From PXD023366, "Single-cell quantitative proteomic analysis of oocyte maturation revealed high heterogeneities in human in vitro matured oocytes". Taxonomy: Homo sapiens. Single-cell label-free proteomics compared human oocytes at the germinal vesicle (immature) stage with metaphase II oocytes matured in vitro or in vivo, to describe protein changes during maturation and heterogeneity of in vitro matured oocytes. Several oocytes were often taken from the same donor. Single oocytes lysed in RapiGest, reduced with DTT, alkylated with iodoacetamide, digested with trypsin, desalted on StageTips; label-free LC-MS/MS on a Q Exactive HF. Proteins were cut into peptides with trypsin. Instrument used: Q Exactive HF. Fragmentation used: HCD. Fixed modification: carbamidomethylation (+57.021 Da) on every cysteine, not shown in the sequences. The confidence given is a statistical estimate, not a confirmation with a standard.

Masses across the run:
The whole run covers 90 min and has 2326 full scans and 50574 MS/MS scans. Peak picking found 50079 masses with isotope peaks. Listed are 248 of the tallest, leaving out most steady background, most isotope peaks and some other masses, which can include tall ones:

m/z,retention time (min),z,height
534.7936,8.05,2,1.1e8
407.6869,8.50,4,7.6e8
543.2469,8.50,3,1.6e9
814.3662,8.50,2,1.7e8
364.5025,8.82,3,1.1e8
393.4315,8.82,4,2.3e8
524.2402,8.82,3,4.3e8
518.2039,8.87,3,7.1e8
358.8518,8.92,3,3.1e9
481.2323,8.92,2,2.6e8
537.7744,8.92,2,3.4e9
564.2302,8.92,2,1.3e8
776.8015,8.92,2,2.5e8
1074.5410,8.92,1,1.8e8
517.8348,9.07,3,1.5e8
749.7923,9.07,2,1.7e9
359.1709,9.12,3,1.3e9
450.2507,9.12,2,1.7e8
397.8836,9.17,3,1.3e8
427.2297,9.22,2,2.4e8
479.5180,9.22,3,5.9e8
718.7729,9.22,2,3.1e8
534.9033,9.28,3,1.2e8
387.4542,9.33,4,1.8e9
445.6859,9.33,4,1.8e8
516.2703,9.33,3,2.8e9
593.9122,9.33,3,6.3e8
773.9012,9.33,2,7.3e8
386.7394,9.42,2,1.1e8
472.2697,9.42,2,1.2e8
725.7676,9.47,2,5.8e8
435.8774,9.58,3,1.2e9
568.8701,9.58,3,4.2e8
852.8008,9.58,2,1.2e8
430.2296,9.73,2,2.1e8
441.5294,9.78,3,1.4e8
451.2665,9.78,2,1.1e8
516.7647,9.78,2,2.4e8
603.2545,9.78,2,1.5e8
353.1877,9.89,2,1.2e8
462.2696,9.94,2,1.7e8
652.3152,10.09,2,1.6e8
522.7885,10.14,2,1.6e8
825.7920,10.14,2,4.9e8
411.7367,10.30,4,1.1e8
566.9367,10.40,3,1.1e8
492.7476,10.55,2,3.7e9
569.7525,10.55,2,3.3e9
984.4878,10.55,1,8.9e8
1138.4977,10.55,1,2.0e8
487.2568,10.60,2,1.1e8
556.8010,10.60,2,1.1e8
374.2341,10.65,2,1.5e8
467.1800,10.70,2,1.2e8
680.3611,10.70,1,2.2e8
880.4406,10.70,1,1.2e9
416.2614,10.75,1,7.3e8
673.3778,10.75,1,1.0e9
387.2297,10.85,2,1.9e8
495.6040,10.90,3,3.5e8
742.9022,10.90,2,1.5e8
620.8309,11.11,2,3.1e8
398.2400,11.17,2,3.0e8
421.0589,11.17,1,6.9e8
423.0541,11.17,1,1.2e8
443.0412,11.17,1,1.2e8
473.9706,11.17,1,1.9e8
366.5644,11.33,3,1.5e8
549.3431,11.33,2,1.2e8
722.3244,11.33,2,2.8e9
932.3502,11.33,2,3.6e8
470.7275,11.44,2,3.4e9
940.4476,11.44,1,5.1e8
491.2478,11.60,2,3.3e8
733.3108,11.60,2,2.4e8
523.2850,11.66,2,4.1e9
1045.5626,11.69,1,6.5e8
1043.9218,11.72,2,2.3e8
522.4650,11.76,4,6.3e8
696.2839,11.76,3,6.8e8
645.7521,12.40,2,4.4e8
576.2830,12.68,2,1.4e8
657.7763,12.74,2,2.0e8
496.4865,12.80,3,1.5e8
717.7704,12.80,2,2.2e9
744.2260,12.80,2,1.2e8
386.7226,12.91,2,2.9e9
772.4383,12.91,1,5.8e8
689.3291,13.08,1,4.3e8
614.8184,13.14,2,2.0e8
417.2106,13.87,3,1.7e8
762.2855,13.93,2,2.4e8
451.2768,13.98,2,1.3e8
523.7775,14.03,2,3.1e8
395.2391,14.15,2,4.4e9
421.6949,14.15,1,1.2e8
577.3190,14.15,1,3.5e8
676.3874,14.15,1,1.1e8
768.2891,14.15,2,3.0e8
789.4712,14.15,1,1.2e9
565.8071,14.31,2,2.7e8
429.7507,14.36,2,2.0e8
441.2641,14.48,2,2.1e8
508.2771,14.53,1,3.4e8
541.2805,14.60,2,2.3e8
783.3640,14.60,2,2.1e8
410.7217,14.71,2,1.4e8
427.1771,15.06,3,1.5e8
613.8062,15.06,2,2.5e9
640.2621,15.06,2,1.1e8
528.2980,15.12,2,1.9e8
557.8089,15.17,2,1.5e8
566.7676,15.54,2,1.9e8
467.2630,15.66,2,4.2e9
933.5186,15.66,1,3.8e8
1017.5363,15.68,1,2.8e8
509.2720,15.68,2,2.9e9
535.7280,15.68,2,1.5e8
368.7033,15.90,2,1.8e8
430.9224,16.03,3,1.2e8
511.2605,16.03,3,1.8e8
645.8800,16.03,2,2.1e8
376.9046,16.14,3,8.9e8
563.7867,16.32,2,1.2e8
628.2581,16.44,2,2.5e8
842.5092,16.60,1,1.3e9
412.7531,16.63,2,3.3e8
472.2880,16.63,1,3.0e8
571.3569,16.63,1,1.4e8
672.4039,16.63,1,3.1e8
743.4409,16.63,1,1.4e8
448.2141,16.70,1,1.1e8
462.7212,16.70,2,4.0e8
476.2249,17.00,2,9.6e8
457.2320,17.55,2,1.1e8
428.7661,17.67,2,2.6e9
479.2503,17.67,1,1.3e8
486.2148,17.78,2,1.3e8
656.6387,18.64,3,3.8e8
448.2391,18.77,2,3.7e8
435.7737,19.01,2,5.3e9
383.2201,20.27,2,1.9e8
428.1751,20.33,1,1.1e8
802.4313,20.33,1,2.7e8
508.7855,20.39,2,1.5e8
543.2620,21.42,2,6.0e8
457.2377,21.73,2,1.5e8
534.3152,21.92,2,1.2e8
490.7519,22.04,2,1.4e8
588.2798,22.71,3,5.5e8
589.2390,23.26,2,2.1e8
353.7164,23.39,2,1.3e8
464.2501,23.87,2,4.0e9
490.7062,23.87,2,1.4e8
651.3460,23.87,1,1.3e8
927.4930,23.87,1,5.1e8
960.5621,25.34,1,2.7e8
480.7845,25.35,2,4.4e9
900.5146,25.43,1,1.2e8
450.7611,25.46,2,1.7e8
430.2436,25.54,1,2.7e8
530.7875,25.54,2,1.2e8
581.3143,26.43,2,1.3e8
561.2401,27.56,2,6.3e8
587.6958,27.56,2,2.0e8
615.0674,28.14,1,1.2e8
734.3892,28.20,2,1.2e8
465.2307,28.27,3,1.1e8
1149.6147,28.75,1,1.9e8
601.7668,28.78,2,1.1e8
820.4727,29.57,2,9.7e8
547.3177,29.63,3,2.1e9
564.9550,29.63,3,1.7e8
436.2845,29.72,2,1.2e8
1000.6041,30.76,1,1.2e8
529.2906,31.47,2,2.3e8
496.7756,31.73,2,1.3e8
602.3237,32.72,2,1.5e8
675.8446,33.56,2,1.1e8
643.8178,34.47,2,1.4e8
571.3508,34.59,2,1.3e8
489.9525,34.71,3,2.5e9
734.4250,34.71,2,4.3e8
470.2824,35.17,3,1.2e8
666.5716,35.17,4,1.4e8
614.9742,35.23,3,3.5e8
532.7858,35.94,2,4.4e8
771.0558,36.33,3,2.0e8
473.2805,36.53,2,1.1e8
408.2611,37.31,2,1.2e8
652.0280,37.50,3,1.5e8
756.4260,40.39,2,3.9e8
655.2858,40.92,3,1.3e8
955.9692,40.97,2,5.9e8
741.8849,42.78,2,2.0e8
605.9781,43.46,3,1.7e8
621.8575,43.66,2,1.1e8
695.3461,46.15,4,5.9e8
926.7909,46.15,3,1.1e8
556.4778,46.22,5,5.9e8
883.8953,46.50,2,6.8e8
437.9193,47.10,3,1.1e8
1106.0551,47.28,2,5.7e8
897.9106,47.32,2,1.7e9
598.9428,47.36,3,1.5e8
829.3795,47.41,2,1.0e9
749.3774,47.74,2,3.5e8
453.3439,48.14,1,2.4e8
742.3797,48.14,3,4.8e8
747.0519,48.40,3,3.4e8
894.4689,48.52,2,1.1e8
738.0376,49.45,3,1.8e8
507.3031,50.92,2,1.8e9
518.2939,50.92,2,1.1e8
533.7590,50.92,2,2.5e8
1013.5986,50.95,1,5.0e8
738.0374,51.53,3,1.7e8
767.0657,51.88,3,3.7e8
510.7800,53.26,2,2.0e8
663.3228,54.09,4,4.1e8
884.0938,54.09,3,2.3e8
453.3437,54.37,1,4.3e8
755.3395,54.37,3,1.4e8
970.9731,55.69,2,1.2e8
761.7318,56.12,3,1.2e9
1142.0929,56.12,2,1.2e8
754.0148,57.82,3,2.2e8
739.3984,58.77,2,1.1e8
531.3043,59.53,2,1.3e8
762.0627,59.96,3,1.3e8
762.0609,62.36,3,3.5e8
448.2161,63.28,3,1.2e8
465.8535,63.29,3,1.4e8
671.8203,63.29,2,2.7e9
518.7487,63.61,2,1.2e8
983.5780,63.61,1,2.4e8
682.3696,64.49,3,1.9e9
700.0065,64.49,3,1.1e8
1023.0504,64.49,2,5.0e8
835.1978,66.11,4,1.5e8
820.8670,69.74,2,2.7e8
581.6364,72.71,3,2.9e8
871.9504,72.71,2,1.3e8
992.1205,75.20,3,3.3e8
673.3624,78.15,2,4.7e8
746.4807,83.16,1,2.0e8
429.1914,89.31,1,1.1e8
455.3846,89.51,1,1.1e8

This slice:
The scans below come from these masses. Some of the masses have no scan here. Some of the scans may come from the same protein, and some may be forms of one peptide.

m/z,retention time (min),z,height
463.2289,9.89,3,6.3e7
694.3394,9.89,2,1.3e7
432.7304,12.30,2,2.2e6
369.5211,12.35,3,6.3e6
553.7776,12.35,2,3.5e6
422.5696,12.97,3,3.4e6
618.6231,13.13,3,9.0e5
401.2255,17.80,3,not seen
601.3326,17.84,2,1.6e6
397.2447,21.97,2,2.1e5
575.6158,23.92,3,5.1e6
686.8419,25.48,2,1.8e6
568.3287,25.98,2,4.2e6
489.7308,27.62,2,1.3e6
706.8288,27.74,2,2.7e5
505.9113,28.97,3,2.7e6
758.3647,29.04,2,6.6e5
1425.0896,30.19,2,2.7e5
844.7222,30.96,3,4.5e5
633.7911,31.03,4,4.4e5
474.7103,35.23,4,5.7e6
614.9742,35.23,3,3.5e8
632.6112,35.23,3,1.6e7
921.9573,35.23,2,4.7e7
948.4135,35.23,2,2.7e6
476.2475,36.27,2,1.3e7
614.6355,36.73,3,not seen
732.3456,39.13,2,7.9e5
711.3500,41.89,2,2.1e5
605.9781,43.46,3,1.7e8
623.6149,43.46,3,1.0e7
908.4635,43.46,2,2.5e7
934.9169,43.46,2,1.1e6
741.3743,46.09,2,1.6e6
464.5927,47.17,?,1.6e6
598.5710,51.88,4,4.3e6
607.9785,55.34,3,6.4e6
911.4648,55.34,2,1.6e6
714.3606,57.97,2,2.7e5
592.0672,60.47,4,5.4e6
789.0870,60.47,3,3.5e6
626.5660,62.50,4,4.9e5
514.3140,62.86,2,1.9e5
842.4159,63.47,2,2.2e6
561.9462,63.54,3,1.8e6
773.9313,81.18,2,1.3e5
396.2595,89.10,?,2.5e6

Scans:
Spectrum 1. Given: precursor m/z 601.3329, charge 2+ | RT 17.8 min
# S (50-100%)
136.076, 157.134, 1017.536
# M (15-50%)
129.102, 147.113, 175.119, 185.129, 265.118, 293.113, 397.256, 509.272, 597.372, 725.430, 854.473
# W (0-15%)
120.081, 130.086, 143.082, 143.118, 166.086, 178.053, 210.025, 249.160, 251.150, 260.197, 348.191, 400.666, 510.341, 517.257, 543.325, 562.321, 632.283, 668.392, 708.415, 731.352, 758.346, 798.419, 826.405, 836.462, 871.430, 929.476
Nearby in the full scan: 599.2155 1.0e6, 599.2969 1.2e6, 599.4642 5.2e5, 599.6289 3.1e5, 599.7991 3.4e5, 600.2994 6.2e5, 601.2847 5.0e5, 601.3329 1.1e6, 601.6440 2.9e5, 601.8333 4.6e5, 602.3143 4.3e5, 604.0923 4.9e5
Top hit: ALYEQSLHIK
Certainty: 99%
Annotation: imm Y (136.08), a(2) (157.13), y(8) (1017.54), y(7) (854.47), y(6) (725.43), b(2) (185.13), y(1)-H2O (129.10), y(5) (597.37), y(8)++ (509.27), y(3) (397.26), int. YE-CO (265.12), y(1) (147.11), int. YE (293.11), y(1)-NH3 (130.09), y(7)-H2O (836.46), int. LH (251.15), b(3) (348.19), y(2) (260.20), y(4) (510.34)

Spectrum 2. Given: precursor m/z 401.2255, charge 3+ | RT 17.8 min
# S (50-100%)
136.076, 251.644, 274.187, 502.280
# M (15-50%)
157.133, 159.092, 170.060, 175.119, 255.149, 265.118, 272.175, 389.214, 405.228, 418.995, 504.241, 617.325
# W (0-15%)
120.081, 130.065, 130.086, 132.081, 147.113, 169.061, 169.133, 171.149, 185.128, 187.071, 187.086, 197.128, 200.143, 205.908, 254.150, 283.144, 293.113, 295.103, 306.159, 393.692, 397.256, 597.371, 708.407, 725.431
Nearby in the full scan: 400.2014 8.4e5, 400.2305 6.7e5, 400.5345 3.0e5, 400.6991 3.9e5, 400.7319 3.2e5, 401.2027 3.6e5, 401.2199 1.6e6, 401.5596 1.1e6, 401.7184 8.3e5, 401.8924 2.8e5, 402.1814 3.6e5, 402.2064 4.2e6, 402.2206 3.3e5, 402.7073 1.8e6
Same neutral mass as scan 1, in a different charge state and at about the same time. Recurring here: scan 1's b(2), y(1), y(3), y(5) and y(6).
Top hit: ALYEQSLHIK
Certainty: 99%
Annotation: imm Y (136.08), a(2) (157.13), y(5) (597.37), y(3) (397.26), y(1) (147.11), b(2) (185.13), y(6) (725.43), y(1)-NH3 (130.09), y(6)-NH3 (708.41)

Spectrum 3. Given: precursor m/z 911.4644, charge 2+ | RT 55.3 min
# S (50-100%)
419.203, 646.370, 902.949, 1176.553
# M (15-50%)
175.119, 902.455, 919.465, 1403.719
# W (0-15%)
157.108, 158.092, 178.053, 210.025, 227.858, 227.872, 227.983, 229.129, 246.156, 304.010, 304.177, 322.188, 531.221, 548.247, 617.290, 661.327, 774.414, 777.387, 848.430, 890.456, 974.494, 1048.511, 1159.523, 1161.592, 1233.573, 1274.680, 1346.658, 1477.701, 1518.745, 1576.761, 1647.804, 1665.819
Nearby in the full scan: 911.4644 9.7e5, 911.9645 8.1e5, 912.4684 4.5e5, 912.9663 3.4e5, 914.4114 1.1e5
Top hit: RFDEILEASDGIMVAR
Certainty: 99%
Annotation: y(6) (646.37), parent-NH3++ (902.95), b(10) (1176.55), b(3) (419.20), y(1) (175.12), y(13) (1403.72), y(9) (919.47), parent-H2O++ (902.46), b(4) (548.25), y(12) (1274.68), b(11) (1233.57), y(1)-H2O (157.11), y(11) (1161.59), b(12) (1346.66), y(15) (1665.82), b(15) (1647.80), b(13) (1477.70), y(2)-NH3 (229.13), y(10) (1048.51), y(8) (848.43), b(6) (774.41), b(10)-NH3 (1159.52), b(8) (974.49), y(14) (1518.75), b(11)++ (617.29), y(1)-NH3 (158.09), b(2) (304.18), b(5) (661.33), b(4)-NH3 (531.22), y(2) (246.16), b(14) (1576.76)

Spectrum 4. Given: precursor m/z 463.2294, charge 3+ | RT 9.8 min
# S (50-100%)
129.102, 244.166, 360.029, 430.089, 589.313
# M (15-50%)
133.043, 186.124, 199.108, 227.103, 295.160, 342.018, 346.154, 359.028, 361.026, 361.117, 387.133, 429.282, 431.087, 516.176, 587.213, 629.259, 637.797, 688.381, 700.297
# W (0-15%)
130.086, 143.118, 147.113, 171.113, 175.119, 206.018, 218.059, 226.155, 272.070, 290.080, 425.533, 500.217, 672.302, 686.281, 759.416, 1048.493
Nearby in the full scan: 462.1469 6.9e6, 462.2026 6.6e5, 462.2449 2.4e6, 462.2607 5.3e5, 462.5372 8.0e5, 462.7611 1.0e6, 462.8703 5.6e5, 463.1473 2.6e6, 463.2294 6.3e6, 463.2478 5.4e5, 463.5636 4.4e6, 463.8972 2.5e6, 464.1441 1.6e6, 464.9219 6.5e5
Top hit: LPECEAVCGKPK
Certainty: 99%
Annotation: y(5) (589.31), y(1)-H2O (129.10), y(2) (244.17), int. PECEA (587.21), int. CGK (346.15), y(4) (429.28), b(5) (629.26), b(6) (700.30), imm C(cam) (133.04), int. PEC (387.13), y(11)++ (637.80), int. PECE (516.18), y(6) (688.38), y(5)++ (295.16), int. CEA (361.12), y(1) (147.11), y(2)-H2O (226.16), y(11)+++ (425.53), a(6) (672.30), b(4) (500.22), y(7) (759.42), int. PECEAV (686.28), y(9) (1048.49), y(1)-NH3 (130.09)

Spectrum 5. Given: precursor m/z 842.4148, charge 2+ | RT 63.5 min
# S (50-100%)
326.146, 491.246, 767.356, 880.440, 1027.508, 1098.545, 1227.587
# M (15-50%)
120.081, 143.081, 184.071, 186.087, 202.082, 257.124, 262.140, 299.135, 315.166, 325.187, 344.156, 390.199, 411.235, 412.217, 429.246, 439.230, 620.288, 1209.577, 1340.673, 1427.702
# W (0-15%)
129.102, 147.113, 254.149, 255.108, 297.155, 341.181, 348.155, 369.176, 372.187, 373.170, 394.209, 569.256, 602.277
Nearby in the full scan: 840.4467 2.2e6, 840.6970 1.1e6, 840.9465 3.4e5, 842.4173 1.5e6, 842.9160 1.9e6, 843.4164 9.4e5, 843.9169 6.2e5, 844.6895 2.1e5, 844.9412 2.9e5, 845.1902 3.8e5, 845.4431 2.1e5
Top hit: AANSLEAFIFETQDK
Certainty: 99%
Annotation: y(6) (767.36), y(10) (1227.59), y(9) (1098.55), y(4) (491.25), y(8) (1027.51), y(7) (880.44), b(4)-H2O (326.15), y(5) (620.29), b(4) (344.16), b(2) (143.08), b(3) (257.12), int. NS (202.08), y(11) (1340.67), y(2) (262.14), y(3) (390.20), y(10)-H2O (1209.58), b(5)-H2O (439.23), int. NSL (315.17), y(12) (1427.70), imm F (120.08), int. AN (186.09), int. NS-H2O (184.07), y(3)-H2O (372.19), y(3)-NH3 (373.17), y(5)-H2O (602.28), b(6)-NH3 (569.26), y(1)-H2O (129.10), int. NSL-H2O (297.16), y(1) (147.11), int. EAF (348.16)

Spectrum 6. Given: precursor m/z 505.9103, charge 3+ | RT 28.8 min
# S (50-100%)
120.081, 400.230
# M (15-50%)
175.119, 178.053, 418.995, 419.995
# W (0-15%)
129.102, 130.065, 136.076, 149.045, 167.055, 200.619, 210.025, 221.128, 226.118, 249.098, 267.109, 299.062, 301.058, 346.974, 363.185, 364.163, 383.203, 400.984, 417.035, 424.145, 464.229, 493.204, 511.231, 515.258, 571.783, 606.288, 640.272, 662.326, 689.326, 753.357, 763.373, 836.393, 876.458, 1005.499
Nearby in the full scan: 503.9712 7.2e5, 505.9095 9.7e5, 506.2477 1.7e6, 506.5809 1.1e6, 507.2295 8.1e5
Top hit: FPEHELTFDPQR
Certainty: 90%
Annotation: y(3) (400.23), imm F (120.08), y(1) (175.12), y(4) (515.26), y(6) (763.37), int. EH (267.11), y(5) (662.33), int. PEHE (493.20), y(3)++ (200.62), b(5) (640.27), int. PEHEL (606.29), y(3)-NH3 (383.20), y(7) (876.46), b(7)-H2O (836.39), int. EH-H2O (249.10), y(8) (1005.50), int. PEH (364.16), y(9)++ (571.78), b(6) (753.36), b(4) (511.23), int. PQ (226.12)

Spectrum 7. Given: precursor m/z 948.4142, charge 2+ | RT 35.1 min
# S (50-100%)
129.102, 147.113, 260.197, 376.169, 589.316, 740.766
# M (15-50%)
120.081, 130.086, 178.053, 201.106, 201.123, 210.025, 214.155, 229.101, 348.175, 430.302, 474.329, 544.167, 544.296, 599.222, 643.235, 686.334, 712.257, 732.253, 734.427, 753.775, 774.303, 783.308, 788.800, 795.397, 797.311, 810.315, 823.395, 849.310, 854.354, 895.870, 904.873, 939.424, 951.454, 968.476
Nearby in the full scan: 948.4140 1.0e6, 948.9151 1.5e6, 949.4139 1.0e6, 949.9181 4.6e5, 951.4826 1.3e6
Top hit: MPFPVNHGASSEDTLLK and an iron(III) ion in place of three protons (+52.911 Da), position not fixed by the fragments
Certainty: 90%
Annotation: b(3) (376.17), y(1)-H2O (129.10), y(1) (147.11), y(2) (260.20), imm F (120.08), b(7) (823.40), a(7) (795.40), b(2) (229.10), b(6) (686.33), y(1)-NH3 (130.09), b(9) (951.45), y(4) (474.33), a(3) (348.18), a(2) (201.11)

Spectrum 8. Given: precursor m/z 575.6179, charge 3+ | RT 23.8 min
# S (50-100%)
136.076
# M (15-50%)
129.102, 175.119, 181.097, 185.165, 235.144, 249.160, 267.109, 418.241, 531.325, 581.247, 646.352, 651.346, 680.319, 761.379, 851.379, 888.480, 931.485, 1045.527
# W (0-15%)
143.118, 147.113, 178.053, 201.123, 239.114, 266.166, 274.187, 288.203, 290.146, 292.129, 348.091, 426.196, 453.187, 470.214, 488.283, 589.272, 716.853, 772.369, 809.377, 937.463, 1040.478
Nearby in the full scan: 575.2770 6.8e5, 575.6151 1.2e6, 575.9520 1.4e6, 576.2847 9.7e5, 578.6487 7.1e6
Top hit: HEWQVNGLDDIKDR
Certainty: 99%
Annotation: y(6) (761.38), y(1) (175.12), b(4) (581.25), b(2) (267.11), y(5) (646.35), y(3) (418.24), y(4) (531.33), b(5) (680.32), y(8) (931.49), b(7) (851.38), y(9) (1045.53), a(2) (239.11), b(7)++ (426.20), y(4)++ (266.17), b(3) (453.19), y(2) (290.15)

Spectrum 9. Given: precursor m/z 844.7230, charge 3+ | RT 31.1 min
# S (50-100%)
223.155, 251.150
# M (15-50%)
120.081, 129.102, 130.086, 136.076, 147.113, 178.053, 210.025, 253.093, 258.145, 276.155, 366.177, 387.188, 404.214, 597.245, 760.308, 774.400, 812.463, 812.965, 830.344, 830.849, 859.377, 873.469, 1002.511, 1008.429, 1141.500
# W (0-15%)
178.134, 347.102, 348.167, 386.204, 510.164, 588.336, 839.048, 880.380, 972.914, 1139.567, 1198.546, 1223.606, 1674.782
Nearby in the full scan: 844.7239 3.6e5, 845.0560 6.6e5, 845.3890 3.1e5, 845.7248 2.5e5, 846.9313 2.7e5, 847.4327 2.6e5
Top hit: HIDCAYVYQNEHEVGEAIQEK
Certainty: 99%
Annotation: a(2) (223.16), b(2) (251.15), b(3) (366.18), y(7) (774.40), b(7) (859.38), imm Y (136.08), y(1)-H2O (129.10), y(1) (147.11), b(17)++ (1008.43), y(2) (276.16), y(8) (873.47), b(13)++ isotope (830.85), y(19)++ (1141.50), y(3) (404.21), y(3)-NH3 (387.19), y(9) (1002.51), y(1)-NH3 (130.09), y(2)-H2O (258.15), b(6) (760.31), b(5) (597.25), b(13)++ (830.34), y(3)-H2O (386.20), b(3)-H2O (348.17), y(5) (588.34), b(16)++ (972.91), y(10) (1139.57), int. DCA (347.10), int. DCAY (510.16), parent-NH3+++ (839.05)

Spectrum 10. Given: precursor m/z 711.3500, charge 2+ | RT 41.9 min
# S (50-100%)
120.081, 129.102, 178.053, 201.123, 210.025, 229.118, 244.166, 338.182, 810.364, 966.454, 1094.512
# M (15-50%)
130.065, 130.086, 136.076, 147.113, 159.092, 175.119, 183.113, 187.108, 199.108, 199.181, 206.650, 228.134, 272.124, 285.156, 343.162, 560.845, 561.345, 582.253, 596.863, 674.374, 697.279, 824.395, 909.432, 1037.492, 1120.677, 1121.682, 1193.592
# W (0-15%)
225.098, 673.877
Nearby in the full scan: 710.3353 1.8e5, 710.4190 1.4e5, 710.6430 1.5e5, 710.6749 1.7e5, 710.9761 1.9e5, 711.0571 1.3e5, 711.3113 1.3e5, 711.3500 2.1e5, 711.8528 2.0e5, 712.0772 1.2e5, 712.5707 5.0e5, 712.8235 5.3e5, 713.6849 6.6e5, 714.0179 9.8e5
Top hit: IDVGAGVIDEDYR
Certainty: 99%
Annotation: b(2) (229.12), a(2) (201.12), y(10) (1094.51), y(6) (810.36), y(8) (966.45), y(2) (338.18), imm Y (136.08), y(1) (175.12), y(5) (697.28), y(9) (1037.49), int. VGAG (285.16), y(4) (582.25), int. VGA (228.13), y(7) (909.43), int. DVGA (343.16), int. DVG (272.12)

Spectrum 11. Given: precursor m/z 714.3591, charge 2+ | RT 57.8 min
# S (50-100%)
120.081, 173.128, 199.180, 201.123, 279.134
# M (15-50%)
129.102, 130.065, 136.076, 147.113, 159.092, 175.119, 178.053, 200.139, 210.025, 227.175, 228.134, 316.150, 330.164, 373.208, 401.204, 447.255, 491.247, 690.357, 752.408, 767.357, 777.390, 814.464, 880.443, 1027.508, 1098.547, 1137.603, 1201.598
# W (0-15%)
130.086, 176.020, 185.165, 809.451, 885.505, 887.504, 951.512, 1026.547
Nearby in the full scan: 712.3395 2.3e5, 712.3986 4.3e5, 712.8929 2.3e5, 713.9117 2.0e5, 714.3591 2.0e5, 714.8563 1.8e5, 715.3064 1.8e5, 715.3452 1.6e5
Compared with scan 5, this peptide measures about 256.11 Da lighter. The peaks in common include that scan's y(1), y(4), y(6), y(7), y(8) and y(9).
Top hit: SLEAFIFETQDK
Certainty: 99%
Annotation: a(2) (173.13), imm F (120.08), b(2) (201.12), y(6) (767.36), y(1)-H2O (129.10), y(7) (880.44), y(4) (491.25), b(3) (330.16), y(8) (1027.51), y(1) (147.11), a(4) (373.21), y(9) (1098.55), b(4) (401.20), y(1)-NH3 (130.09)

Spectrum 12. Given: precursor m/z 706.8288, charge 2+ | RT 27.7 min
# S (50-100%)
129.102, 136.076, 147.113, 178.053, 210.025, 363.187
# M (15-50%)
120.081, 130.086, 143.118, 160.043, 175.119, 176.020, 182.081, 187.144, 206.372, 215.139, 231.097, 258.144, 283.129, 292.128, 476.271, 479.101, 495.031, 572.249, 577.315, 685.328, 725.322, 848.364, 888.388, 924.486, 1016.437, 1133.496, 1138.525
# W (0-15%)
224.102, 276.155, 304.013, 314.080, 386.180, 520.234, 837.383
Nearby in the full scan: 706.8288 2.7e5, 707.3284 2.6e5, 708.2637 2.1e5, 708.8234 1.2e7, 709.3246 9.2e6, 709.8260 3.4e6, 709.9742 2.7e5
Top hit: SPRISSDCFSEK
Certainty: 80%
Annotation: y(3) (363.19), y(1)-H2O (129.10), y(1) (147.11), imm F (120.08), y(1)-NH3 (130.09), y(2)-H2O (258.14), y(2) (276.16)

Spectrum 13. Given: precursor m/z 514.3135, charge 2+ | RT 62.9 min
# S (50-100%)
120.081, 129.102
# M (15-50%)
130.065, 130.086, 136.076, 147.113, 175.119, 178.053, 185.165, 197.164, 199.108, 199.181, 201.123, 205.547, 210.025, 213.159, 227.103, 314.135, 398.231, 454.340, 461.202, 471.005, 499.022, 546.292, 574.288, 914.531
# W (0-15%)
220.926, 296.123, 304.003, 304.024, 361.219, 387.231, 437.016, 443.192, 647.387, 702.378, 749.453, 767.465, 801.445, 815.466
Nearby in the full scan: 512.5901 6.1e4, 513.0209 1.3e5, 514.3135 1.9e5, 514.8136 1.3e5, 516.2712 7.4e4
Top hit: unassigned

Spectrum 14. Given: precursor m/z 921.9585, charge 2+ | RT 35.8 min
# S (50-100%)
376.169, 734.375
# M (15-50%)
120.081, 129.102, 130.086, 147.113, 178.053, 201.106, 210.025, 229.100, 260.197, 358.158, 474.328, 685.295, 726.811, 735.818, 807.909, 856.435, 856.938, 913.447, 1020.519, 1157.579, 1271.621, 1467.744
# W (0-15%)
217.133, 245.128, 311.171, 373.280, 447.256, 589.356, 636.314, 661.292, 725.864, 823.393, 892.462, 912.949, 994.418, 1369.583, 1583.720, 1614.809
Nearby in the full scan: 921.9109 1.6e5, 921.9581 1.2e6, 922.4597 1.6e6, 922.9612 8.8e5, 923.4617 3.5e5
Relative to scan 7, the neutral mass is about 52.91 Da lighter. Shared peaks include scan 7's b(2), b(3), b(7), y(1), y(2) and y(4).
Top hit: MPFPVNHGASSEDTLLK
Certainty: 99%
Annotation: y(14)++ (734.38), b(3) (376.17), y(2) (260.20), y(1) (147.11), y(10) (1020.52), b(14)-H2O++ (726.81), imm F (120.08), y(14) (1467.74), y(4) (474.33), y(1)-H2O (129.10), parent-NH3++ (913.45), y(15)++ (807.91), b(14)++ (735.82), y(11) (1157.58), b(2) (229.10), y(1)-NH3 (130.09), y(12) (1271.62), y(16)++ isotope (856.94), b(13)++ (685.30), a(2) (201.11), b(3)-H2O (358.16), y(16)++ (856.44), int. PF (245.13), int. PVN (311.17), parent-H2O++ (912.95), b(7) (823.39), y(12)++ (636.31), y(14)-NH3++ (725.86), y(8) (892.46), int. PF-CO (217.13), b(15) (1583.72), y(3) (373.28), b(13) (1369.58), y(15) (1614.81), y(5) (589.36)

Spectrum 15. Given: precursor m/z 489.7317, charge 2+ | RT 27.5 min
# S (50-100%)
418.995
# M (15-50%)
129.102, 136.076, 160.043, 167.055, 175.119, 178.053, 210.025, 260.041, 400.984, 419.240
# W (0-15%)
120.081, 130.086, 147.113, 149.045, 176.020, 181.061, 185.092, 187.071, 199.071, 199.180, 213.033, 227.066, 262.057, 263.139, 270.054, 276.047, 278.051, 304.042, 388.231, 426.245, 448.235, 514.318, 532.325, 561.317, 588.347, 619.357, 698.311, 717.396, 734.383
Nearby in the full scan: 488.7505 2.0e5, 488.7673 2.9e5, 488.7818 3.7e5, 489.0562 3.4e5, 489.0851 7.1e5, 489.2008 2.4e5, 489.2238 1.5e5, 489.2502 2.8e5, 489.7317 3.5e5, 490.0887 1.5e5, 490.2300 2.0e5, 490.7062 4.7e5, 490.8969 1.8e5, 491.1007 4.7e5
Top hit: EDDSIRPF
Certainty: 99%
Annotation: y(3) (419.24), y(2) (263.14), y(5) (619.36), y(4) (532.33), y(6) (734.38), imm F (120.08), b(2)-H2O (227.07), b(6)-H2O (698.31), y(4)-H2O (514.32)

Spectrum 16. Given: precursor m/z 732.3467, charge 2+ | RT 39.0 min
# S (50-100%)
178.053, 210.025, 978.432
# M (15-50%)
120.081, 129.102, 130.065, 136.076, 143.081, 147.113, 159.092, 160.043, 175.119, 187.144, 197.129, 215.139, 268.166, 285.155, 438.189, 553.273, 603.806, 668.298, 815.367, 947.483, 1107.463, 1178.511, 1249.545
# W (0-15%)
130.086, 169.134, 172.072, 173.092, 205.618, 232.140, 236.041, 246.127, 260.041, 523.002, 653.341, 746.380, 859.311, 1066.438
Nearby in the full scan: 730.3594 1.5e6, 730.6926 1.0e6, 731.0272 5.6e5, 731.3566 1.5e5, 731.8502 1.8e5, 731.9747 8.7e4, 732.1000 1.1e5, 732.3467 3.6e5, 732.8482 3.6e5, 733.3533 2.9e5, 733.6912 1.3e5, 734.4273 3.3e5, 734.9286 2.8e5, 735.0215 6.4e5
Top hit: LTAAEYFDSYQR
Certainty: 99%
Annotation: y(7) (978.43), y(6) (815.37), b(3)-H2O (268.17), y(4) (553.27), b(2)-H2O (197.13), y(10) (1249.55), y(1) (175.12), imm F (120.08), y(9) (1178.51), imm Y (136.08), y(5) (668.30), a(2) (187.14), b(2) (215.14), int. AA (143.08), int. TA (173.09)

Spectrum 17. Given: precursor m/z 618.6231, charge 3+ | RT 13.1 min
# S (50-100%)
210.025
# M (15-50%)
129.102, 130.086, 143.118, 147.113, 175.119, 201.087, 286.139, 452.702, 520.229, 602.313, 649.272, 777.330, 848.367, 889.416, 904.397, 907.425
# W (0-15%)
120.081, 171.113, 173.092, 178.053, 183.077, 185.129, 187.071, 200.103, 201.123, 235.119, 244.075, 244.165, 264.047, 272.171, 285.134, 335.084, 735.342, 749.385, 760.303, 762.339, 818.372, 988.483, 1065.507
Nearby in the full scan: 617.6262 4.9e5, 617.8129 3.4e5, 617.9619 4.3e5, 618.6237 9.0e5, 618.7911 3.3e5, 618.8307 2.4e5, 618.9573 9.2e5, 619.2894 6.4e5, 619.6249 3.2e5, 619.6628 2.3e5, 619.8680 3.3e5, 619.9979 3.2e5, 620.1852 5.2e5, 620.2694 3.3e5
Top hit: EAIQAAHDAVAQEGQCR
Certainty: 90%
Annotation: y(4) (520.23), y(5) (649.27), y(7) (848.37), y(1) (175.12), y(6) (777.33), b(9)-H2O (889.42), int. DAV (286.14), b(2) (201.09), b(9) (907.43), a(2) (173.09), y(6)-NH3 (760.30), b(10)-H2O (988.48), y(14)-NH3++ (762.34), b(2)-H2O (183.08), b(8)-H2O (818.37)

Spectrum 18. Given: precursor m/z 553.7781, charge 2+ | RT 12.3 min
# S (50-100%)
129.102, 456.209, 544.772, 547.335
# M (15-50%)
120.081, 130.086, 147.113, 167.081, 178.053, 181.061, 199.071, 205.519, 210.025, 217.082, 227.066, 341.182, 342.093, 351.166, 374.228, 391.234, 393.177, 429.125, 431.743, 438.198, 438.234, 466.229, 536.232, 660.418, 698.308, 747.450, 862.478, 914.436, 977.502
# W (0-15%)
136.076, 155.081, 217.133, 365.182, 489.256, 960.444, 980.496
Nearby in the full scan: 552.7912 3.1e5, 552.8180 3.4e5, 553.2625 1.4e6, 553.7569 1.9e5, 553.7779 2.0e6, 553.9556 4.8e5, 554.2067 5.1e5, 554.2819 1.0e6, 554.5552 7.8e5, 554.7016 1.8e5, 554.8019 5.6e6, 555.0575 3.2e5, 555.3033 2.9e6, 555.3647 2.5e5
Relative to scan 15, the neutral mass is about 128.09 Da heavier. Shifted by that mass: that scan's y(2) to 391.23 (y(3) here), y(3) to 547.34 (y(4) here), y(4) to 660.42 (y(5) here), y(5) to 747.45 (y(6) here), y(6) to 862.48 (y(7) here).
Top hit: EDDSIRPFK
Certainty: 99%
Annotation: y(1)-H2O (129.10), parent-H2O++ (544.77), y(4) (547.34), y(1) (147.11), y(7) (862.48), y(6) (747.45), y(1)-NH3 (130.09), b(2)-H2O (227.07), y(3) (391.23), b(6)-H2O (698.31), y(7)++ (431.74), y(5) (660.42), y(6)++ (374.23), y(8) (977.50), imm F (120.08), a(2) (217.08), b(4)-H2O (429.13), b(3)-H2O (342.09), y(8)++ (489.26), b(8) (960.44)

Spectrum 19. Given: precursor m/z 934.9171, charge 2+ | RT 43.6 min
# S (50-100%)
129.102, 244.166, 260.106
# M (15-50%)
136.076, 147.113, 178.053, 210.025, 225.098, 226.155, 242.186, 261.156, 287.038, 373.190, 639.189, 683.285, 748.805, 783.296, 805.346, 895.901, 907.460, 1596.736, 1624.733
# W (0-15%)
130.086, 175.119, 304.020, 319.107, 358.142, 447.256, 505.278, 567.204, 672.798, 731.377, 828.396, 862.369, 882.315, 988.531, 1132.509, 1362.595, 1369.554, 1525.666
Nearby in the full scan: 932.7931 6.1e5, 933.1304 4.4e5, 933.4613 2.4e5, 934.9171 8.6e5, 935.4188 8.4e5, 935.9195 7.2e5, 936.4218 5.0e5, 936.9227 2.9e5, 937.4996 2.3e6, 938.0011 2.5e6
Top hit: MQLKPMEINPEMLNK + an iron(III) ion in place of three protons (+52.911 Da) (site open)
Certainty: 40%
Annotation: y(1)-H2O (129.10), b(2) (260.11), b(3) (373.19), y(1) (147.11), y(2) (261.16), y(1)-NH3 (130.09), int. PEM (358.14), y(7)-NH3 (828.40), y(4) (505.28), y(6) (731.38)

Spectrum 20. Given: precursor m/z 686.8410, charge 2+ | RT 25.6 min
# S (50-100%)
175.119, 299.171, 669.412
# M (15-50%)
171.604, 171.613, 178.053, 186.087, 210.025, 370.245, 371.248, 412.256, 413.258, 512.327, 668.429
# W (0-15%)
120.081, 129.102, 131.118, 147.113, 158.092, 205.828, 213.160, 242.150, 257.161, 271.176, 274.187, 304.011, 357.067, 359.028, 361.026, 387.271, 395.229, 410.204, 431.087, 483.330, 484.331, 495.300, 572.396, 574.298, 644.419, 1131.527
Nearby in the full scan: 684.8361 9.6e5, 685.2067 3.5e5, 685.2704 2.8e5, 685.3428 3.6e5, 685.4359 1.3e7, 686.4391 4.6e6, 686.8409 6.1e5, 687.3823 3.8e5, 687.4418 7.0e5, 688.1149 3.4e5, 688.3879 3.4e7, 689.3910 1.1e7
Top hit: LQGPEEGEVWTK
Certainty: 90%
Annotation: b(3) (299.17), a(3) (271.18), y(10) (1131.53), b(2) (242.15), y(1)-H2O (129.10), y(1) (147.11)

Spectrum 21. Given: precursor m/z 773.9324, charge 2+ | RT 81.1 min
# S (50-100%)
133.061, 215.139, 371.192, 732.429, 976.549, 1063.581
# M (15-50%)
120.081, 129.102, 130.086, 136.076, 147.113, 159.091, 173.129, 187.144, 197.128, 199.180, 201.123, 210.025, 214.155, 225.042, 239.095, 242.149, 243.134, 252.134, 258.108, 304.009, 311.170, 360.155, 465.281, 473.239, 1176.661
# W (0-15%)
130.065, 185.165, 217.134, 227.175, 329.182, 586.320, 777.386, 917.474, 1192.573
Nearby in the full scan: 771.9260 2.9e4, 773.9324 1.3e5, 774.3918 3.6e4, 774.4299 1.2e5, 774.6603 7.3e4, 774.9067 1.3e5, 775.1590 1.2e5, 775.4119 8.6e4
Top hit: LEQISPFPFDLIK
Certainty: 99%
Annotation: y(9) (1063.58), y(8) (976.55), b(3) (371.19), y(6) (732.43), a(2) (215.14), b(2) (243.13), imm F (120.08), int. IS (201.12), y(1) (147.11), y(1)-H2O (129.10), int. PFDL (473.24), int. IS-CO (173.13), int. QI-CO (214.16), int. PFD (360.16), int. LI-CO (199.18), int. EQ (258.11), y(10) (1176.66), y(1)-NH3 (130.09), int. QI (242.15), int. QIS-H2O (311.17), int. LI (227.18), int. QIS (329.18), int. PFDLI (586.32)

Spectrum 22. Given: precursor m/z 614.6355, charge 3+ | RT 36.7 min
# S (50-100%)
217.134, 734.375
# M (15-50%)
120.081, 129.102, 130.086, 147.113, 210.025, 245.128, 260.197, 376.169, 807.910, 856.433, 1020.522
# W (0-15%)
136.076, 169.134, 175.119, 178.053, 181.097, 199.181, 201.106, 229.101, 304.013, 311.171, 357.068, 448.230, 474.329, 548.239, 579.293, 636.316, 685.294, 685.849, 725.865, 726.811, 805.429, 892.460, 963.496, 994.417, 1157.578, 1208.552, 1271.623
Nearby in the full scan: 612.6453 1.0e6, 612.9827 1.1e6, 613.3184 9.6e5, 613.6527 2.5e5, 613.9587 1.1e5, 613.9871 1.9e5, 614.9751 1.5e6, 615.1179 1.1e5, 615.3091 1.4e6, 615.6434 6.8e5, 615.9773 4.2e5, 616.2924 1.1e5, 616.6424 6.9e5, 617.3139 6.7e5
Top hit: no confident match

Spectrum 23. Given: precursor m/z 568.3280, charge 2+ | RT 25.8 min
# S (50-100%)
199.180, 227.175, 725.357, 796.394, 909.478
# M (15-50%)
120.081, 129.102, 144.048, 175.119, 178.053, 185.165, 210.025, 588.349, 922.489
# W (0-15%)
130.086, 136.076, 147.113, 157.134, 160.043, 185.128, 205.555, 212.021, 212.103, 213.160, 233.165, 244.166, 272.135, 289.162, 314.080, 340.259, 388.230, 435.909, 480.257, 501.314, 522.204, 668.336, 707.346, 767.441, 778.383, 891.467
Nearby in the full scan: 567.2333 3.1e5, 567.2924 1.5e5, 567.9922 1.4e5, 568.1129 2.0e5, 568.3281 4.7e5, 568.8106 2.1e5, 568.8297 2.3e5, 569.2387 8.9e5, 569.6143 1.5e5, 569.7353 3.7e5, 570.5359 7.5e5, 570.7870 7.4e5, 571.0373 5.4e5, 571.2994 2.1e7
Top hit: LIIAGTSAYAR
Certainty: 99%
Annotation: a(2) (199.18), y(9) (909.48), y(8) (796.39), y(7) (725.36), b(2) (227.18), y(1) (175.12), int. IA (185.13), int. IA-CO (157.13), y(6) (668.34), imm Y (136.08), b(3) (340.26), y(8)-H2O (778.38), y(7)-H2O (707.35), y(9)-H2O (891.47), y(4) (480.26)

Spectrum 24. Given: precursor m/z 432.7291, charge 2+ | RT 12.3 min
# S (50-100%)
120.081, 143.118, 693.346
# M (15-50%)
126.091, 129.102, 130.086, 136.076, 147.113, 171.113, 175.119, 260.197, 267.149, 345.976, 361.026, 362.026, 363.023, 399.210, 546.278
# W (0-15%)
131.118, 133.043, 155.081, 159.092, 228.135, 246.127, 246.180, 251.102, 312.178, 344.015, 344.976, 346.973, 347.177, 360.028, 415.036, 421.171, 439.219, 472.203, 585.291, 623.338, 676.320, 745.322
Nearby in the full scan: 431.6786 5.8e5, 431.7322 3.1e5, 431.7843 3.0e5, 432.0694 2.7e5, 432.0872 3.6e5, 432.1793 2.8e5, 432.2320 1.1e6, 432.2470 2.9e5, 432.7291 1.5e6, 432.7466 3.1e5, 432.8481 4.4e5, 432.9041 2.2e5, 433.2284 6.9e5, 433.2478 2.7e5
Top hit: GIFFSHR at M+1
Certainty: 90%
Annotation: imm F (120.08), a(2) (143.12), y(5) (693.35), y(4) (546.28), y(3) (399.21), y(1) (175.12), b(2) (171.11), y(5)++ (347.18), y(2) (312.18), y(5)-NH3 (676.32)

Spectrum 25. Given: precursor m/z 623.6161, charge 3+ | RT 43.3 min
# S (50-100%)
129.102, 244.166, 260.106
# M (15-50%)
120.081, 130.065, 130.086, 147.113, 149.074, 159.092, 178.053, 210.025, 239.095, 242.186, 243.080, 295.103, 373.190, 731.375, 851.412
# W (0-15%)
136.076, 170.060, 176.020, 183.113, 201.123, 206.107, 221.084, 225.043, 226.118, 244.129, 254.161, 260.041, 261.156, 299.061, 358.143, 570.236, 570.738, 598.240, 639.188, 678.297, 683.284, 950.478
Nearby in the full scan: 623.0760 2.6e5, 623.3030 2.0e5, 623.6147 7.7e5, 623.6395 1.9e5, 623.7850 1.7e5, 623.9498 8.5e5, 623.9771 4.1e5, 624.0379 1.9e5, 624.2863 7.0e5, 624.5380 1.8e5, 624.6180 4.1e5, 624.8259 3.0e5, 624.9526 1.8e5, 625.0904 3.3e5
Top hit: MQLKPMEINPEMLNK and an iron(III) ion in place of three protons (+52.911 Da), position not fixed by the fragments
Certainty: 40%
Annotation: y(1)-H2O (129.10), b(2) (260.11), y(1) (147.11), b(3) (373.19), y(6) (731.38), y(1)-NH3 (130.09), b(2)-NH3 (243.08), int. PEM (358.14), y(9)++ (570.74), y(2)-NH3 (244.13), y(2) (261.16)

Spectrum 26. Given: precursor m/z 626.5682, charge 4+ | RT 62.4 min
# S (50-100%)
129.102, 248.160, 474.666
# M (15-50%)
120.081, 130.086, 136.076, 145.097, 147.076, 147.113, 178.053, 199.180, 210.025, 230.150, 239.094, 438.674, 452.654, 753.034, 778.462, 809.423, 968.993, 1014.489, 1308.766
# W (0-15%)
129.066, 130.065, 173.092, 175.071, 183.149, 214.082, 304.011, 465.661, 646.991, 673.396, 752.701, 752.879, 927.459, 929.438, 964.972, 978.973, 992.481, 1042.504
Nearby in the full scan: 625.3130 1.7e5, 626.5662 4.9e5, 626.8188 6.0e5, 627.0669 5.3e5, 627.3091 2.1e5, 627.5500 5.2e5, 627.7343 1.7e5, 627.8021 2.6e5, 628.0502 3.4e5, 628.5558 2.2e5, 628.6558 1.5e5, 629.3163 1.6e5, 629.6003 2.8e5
Top hit: TATESFASDPILYRPVAVALDTK and a potassium ion in place of a proton (+37.956 Da), position not fixed by the fragments
Certainty: 40%
Annotation: y(2) (248.16), y(1)-H2O (129.10), imm Y (136.08), y(1) (147.11), y(14)++ (778.46), y(1)-NH3 (130.09), a(2) (145.10), y(2)-H2O (230.15), imm F (120.08), b(19)++ (1014.49), b(2) (173.09), b(18)++ (978.97), b(17)++ (929.44), y(12)++ (673.40)

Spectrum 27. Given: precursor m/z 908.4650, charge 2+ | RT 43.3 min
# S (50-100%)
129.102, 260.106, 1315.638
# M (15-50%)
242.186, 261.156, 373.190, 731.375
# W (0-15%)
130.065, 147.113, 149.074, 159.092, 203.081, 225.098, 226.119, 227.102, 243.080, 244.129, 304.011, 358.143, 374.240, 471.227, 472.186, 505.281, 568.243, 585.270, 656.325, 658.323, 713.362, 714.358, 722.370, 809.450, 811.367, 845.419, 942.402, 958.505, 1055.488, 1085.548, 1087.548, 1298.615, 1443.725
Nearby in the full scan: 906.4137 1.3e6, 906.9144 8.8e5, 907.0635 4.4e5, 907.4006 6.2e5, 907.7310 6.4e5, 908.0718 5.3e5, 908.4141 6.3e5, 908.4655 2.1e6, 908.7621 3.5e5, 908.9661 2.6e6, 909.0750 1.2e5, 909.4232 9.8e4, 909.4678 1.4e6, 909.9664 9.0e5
Top hit: MQLKPMEINPEMLNK
Certainty: 99%
Annotation: b(2) (260.11), y(11) (1315.64), y(1)-H2O (129.10), int. LK (242.19), b(3) (373.19), y(6) (731.38), y(2) (261.16), y(7) (845.42), int. PME (358.14), int. PMEIN (585.27), b(9) (1085.55), y(3) (374.24), int. PE (227.10), b(2)-NH3 (243.08), y(12) (1443.73), y(12)++ (722.37), y(4) (505.28), y(1) (147.11), y(11)-NH3 (1298.62), y(8) (958.51), int. PMEI (471.23), y(11)++ (658.32), b(11)++ (656.33), y(9) (1087.55), int. NPEM (472.19), y(6)-H2O (713.36), y(2)-NH3 (244.13)

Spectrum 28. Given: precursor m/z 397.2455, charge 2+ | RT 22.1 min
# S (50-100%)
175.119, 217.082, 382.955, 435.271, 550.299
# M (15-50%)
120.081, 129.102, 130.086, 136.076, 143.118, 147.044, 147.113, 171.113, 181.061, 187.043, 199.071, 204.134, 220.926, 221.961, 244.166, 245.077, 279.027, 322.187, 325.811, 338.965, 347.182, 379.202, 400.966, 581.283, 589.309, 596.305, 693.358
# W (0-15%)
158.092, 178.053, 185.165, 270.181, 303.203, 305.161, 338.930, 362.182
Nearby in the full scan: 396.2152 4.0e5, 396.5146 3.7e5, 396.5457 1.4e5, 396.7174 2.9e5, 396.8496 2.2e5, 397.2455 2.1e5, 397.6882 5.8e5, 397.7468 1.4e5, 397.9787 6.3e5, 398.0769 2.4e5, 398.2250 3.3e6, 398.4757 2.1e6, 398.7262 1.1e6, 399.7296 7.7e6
Top hit: LTLYVGK
Certainty: 30%
Annotation: y(1)-H2O (129.10), imm Y (136.08), y(1) (147.11), y(2) (204.13), y(1)-NH3 (130.09), y(3) (303.20)

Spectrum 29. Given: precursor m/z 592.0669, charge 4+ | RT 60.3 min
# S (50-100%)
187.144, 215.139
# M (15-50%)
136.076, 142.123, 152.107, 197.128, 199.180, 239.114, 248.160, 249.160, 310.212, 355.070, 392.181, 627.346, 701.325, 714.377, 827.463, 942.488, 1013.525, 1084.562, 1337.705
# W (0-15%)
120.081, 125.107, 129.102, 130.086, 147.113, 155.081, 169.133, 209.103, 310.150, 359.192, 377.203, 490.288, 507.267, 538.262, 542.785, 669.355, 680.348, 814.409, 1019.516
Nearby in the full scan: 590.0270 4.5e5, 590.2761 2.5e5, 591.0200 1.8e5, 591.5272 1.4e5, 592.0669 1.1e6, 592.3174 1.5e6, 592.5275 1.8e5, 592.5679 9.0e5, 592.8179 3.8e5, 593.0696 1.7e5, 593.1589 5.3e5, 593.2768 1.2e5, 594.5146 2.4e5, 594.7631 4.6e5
Top hit: LTLYDIAHTPGVAADLSHIETK
Certainty: 99%
Annotation: a(2) (187.14), b(2) (215.14), imm Y (136.08), y(6) (714.38), y(2) (248.16), b(2)-H2O (197.13), y(13) (1337.71), y(8) (942.49), y(9) (1013.53), y(10) (1084.56), int. HT (239.11), y(5) (627.35), int. LYD (392.18), b(3)-H2O (310.21), y(7) (827.46), y(13)++ (669.36), y(1)-H2O (129.10), y(1) (147.11), y(4) (490.29), int. AHT (310.15), y(1)-NH3 (130.09), y(3) (377.20), y(10)++ (542.79), y(9)++ (507.27), int. AH (209.10), int. PG (155.08), y(3)-H2O (359.19), y(19)++ (1019.52)

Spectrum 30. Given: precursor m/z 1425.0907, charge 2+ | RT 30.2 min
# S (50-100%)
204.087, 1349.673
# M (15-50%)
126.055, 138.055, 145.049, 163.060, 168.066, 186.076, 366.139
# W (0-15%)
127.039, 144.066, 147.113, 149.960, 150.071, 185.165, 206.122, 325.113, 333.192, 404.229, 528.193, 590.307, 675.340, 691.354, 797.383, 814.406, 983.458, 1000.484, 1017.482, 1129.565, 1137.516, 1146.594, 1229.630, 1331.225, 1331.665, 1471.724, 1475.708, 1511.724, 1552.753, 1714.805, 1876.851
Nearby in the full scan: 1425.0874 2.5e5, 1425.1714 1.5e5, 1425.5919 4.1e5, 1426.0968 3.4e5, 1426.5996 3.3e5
Top hit: VIN(HexNAc2Hex8)ETWAWK
Certainty: 90%
Annotation: Y1 (1349.67), HexNAc (204.09), HexNAc fragment (138.06), HexNAc-2H2O (168.07), HexHexNAc (366.14), HexNAc-H2O (186.08), Y0 (1146.59), Y2 (1552.75), Y3 (1714.81), Hex2HexNAc (528.19), Y1++ (675.34), y(4) (590.31), HexNAc fragment (144.07), y(5) (691.35), a(2) (185.17), b(7)-NH3 (797.38), y(3) (404.23), b(8) (1000.48), b(7) (814.41), Y4 (1876.85), b(8)-NH3 (983.46), y(2) (333.19), y(1) (147.11)

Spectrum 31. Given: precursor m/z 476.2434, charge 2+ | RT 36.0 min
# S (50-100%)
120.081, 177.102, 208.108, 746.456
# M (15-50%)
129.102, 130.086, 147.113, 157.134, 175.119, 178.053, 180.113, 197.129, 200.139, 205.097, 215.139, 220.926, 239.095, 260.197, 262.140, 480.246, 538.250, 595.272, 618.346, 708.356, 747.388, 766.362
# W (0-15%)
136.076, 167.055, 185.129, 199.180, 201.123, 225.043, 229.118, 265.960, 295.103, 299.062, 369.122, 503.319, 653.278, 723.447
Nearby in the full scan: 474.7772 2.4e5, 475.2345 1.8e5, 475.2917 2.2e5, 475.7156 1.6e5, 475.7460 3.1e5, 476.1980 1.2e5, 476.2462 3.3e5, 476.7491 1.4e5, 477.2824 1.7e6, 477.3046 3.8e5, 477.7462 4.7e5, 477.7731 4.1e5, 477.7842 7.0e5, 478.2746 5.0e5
Top hit: GFEDGSVLK
Certainty: 99%
Annotation: imm F (120.08), a(2) (177.10), y(7) (747.39), y(1)-H2O (129.10), y(1) (147.11), y(4)-NH3++ (215.14), y(6) (618.35), y(2) (260.20), y(1)-NH3 (130.09), b(2) (205.10), y(5) (503.32)

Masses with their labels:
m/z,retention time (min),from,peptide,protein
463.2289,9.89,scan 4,LPECEAVCGKPK,HP (or a close relative)
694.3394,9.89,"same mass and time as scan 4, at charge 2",LPECEAVCGKPK,HP (or a close relative)
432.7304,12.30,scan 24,GIFFSHR at M+1,-
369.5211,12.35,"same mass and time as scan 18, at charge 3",EDDSIRPFK,EPHX1
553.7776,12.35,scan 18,EDDSIRPFK,EPHX1
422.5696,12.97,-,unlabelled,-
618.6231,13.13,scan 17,EAIQAAHDAVAQEGQCR,UCHL1
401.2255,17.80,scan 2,ALYEQSLHIK,COPS2
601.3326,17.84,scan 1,ALYEQSLHIK,COPS2
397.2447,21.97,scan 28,LTLYVGK (only a guess),"HP (or a close relative), if the peptide is right"
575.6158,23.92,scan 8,HEWQVNGLDDIKDR,CFL2
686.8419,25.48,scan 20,LQGPEEGEVWTK,ZAR1
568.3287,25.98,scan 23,LIIAGTSAYAR,SHMT2
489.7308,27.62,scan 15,EDDSIRPF,EPHX1
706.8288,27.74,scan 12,SPRISSDCFSEK (uncertain),-
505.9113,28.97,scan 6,FPEHELTFDPQR,HYOU1
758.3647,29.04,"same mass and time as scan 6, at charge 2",FPEHELTFDPQR,HYOU1
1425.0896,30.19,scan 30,VIN(HexNAc2Hex8)ETWAWK,HYOU1
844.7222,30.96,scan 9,HIDCAYVYQNEHEVGEAIQEK,AKR1B10
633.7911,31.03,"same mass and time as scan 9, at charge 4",HIDCAYVYQNEHEVGEAIQEK,AKR1B10
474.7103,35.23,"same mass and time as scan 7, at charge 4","MPFPVNHGASSEDTLLK and an iron(III) ion in place of three protons (+52.911 Da), position not fixed by the fragments",UCHL1
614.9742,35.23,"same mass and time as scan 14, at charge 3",MPFPVNHGASSEDTLLK,UCHL1
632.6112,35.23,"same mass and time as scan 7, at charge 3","MPFPVNHGASSEDTLLK and an iron(III) ion in place of three protons (+52.911 Da), position not fixed by the fragments",UCHL1
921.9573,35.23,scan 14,MPFPVNHGASSEDTLLK,UCHL1
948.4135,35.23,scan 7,"MPFPVNHGASSEDTLLK plus an iron(III) ion in place of three protons (+52.911 Da), site not determined",UCHL1
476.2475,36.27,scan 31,GFEDGSVLK,UCHL1
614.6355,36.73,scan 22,unlabelled,-
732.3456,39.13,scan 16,LTAAEYFDSYQR,ZAR1
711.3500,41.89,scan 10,IDVGAGVIDEDYR,DUT
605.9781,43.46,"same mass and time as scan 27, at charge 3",MQLKPMEINPEMLNK,UCHL1
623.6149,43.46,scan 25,MQLKPMEINPEMLNK + an iron(III) ion in place of three protons (+52.911 Da) (site open) (only a guess),"UCHL1, if the peptide is right"
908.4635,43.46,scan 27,MQLKPMEINPEMLNK,UCHL1
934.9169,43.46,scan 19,"MQLKPMEINPEMLNK and an iron(III) ion in place of three protons (+52.911 Da), position not fixed by the fragments (only a guess)","UCHL1, if the peptide is right"
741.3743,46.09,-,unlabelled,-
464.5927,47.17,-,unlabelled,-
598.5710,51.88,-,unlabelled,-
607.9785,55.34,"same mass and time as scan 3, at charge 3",RFDEILEASDGIMVAR,PKM
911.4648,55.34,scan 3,RFDEILEASDGIMVAR,PKM
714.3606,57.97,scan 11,SLEAFIFETQDK,HYOU1
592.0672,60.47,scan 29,LTLYDIAHTPGVAADLSHIETK,MDH2
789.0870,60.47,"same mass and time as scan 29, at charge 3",LTLYDIAHTPGVAADLSHIETK,MDH2
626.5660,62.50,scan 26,"TATESFASDPILYRPVAVALDTK and a potassium ion in place of a proton (+37.956 Da), position not fixed by the fragments (only a guess)","PKM, if the peptide is right"
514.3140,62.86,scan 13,unlabelled,-
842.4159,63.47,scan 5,AANSLEAFIFETQDK,HYOU1
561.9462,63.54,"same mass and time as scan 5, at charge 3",AANSLEAFIFETQDK,HYOU1
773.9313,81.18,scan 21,LEQISPFPFDLIK,OGDHL
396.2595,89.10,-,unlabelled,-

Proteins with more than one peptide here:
- Scans 5, 6, 11 and 30: 4 peptides of Hypoxia up-regulated protein 1 (HYOU1, Q9Y4L1). These scans cover residues 120-131, 739-753 and 860-868 of its 999 residues.
- Scans 7, 14, 17, 27 and 31: 4 peptides of Ubiquitin carboxyl-terminal hydrolase isozyme L1 (UCHL1, P09936). These scans cover residues 1-15, 107-115, 137-153 and 179-195 of its 223 residues. Scans 19 and 25 may belong here too.
- Scans 15 and 18: 2 peptides of Epoxide hydrolase 1 (EPHX1, P07099). These scans cover residues 44-52 of its 455 residues.
- Scans 16 and 20: 2 peptides of Zygote arrest protein 1 (ZAR1, Q86SH2). These scans cover residues 69-80 and 220-231 of its 424 residues.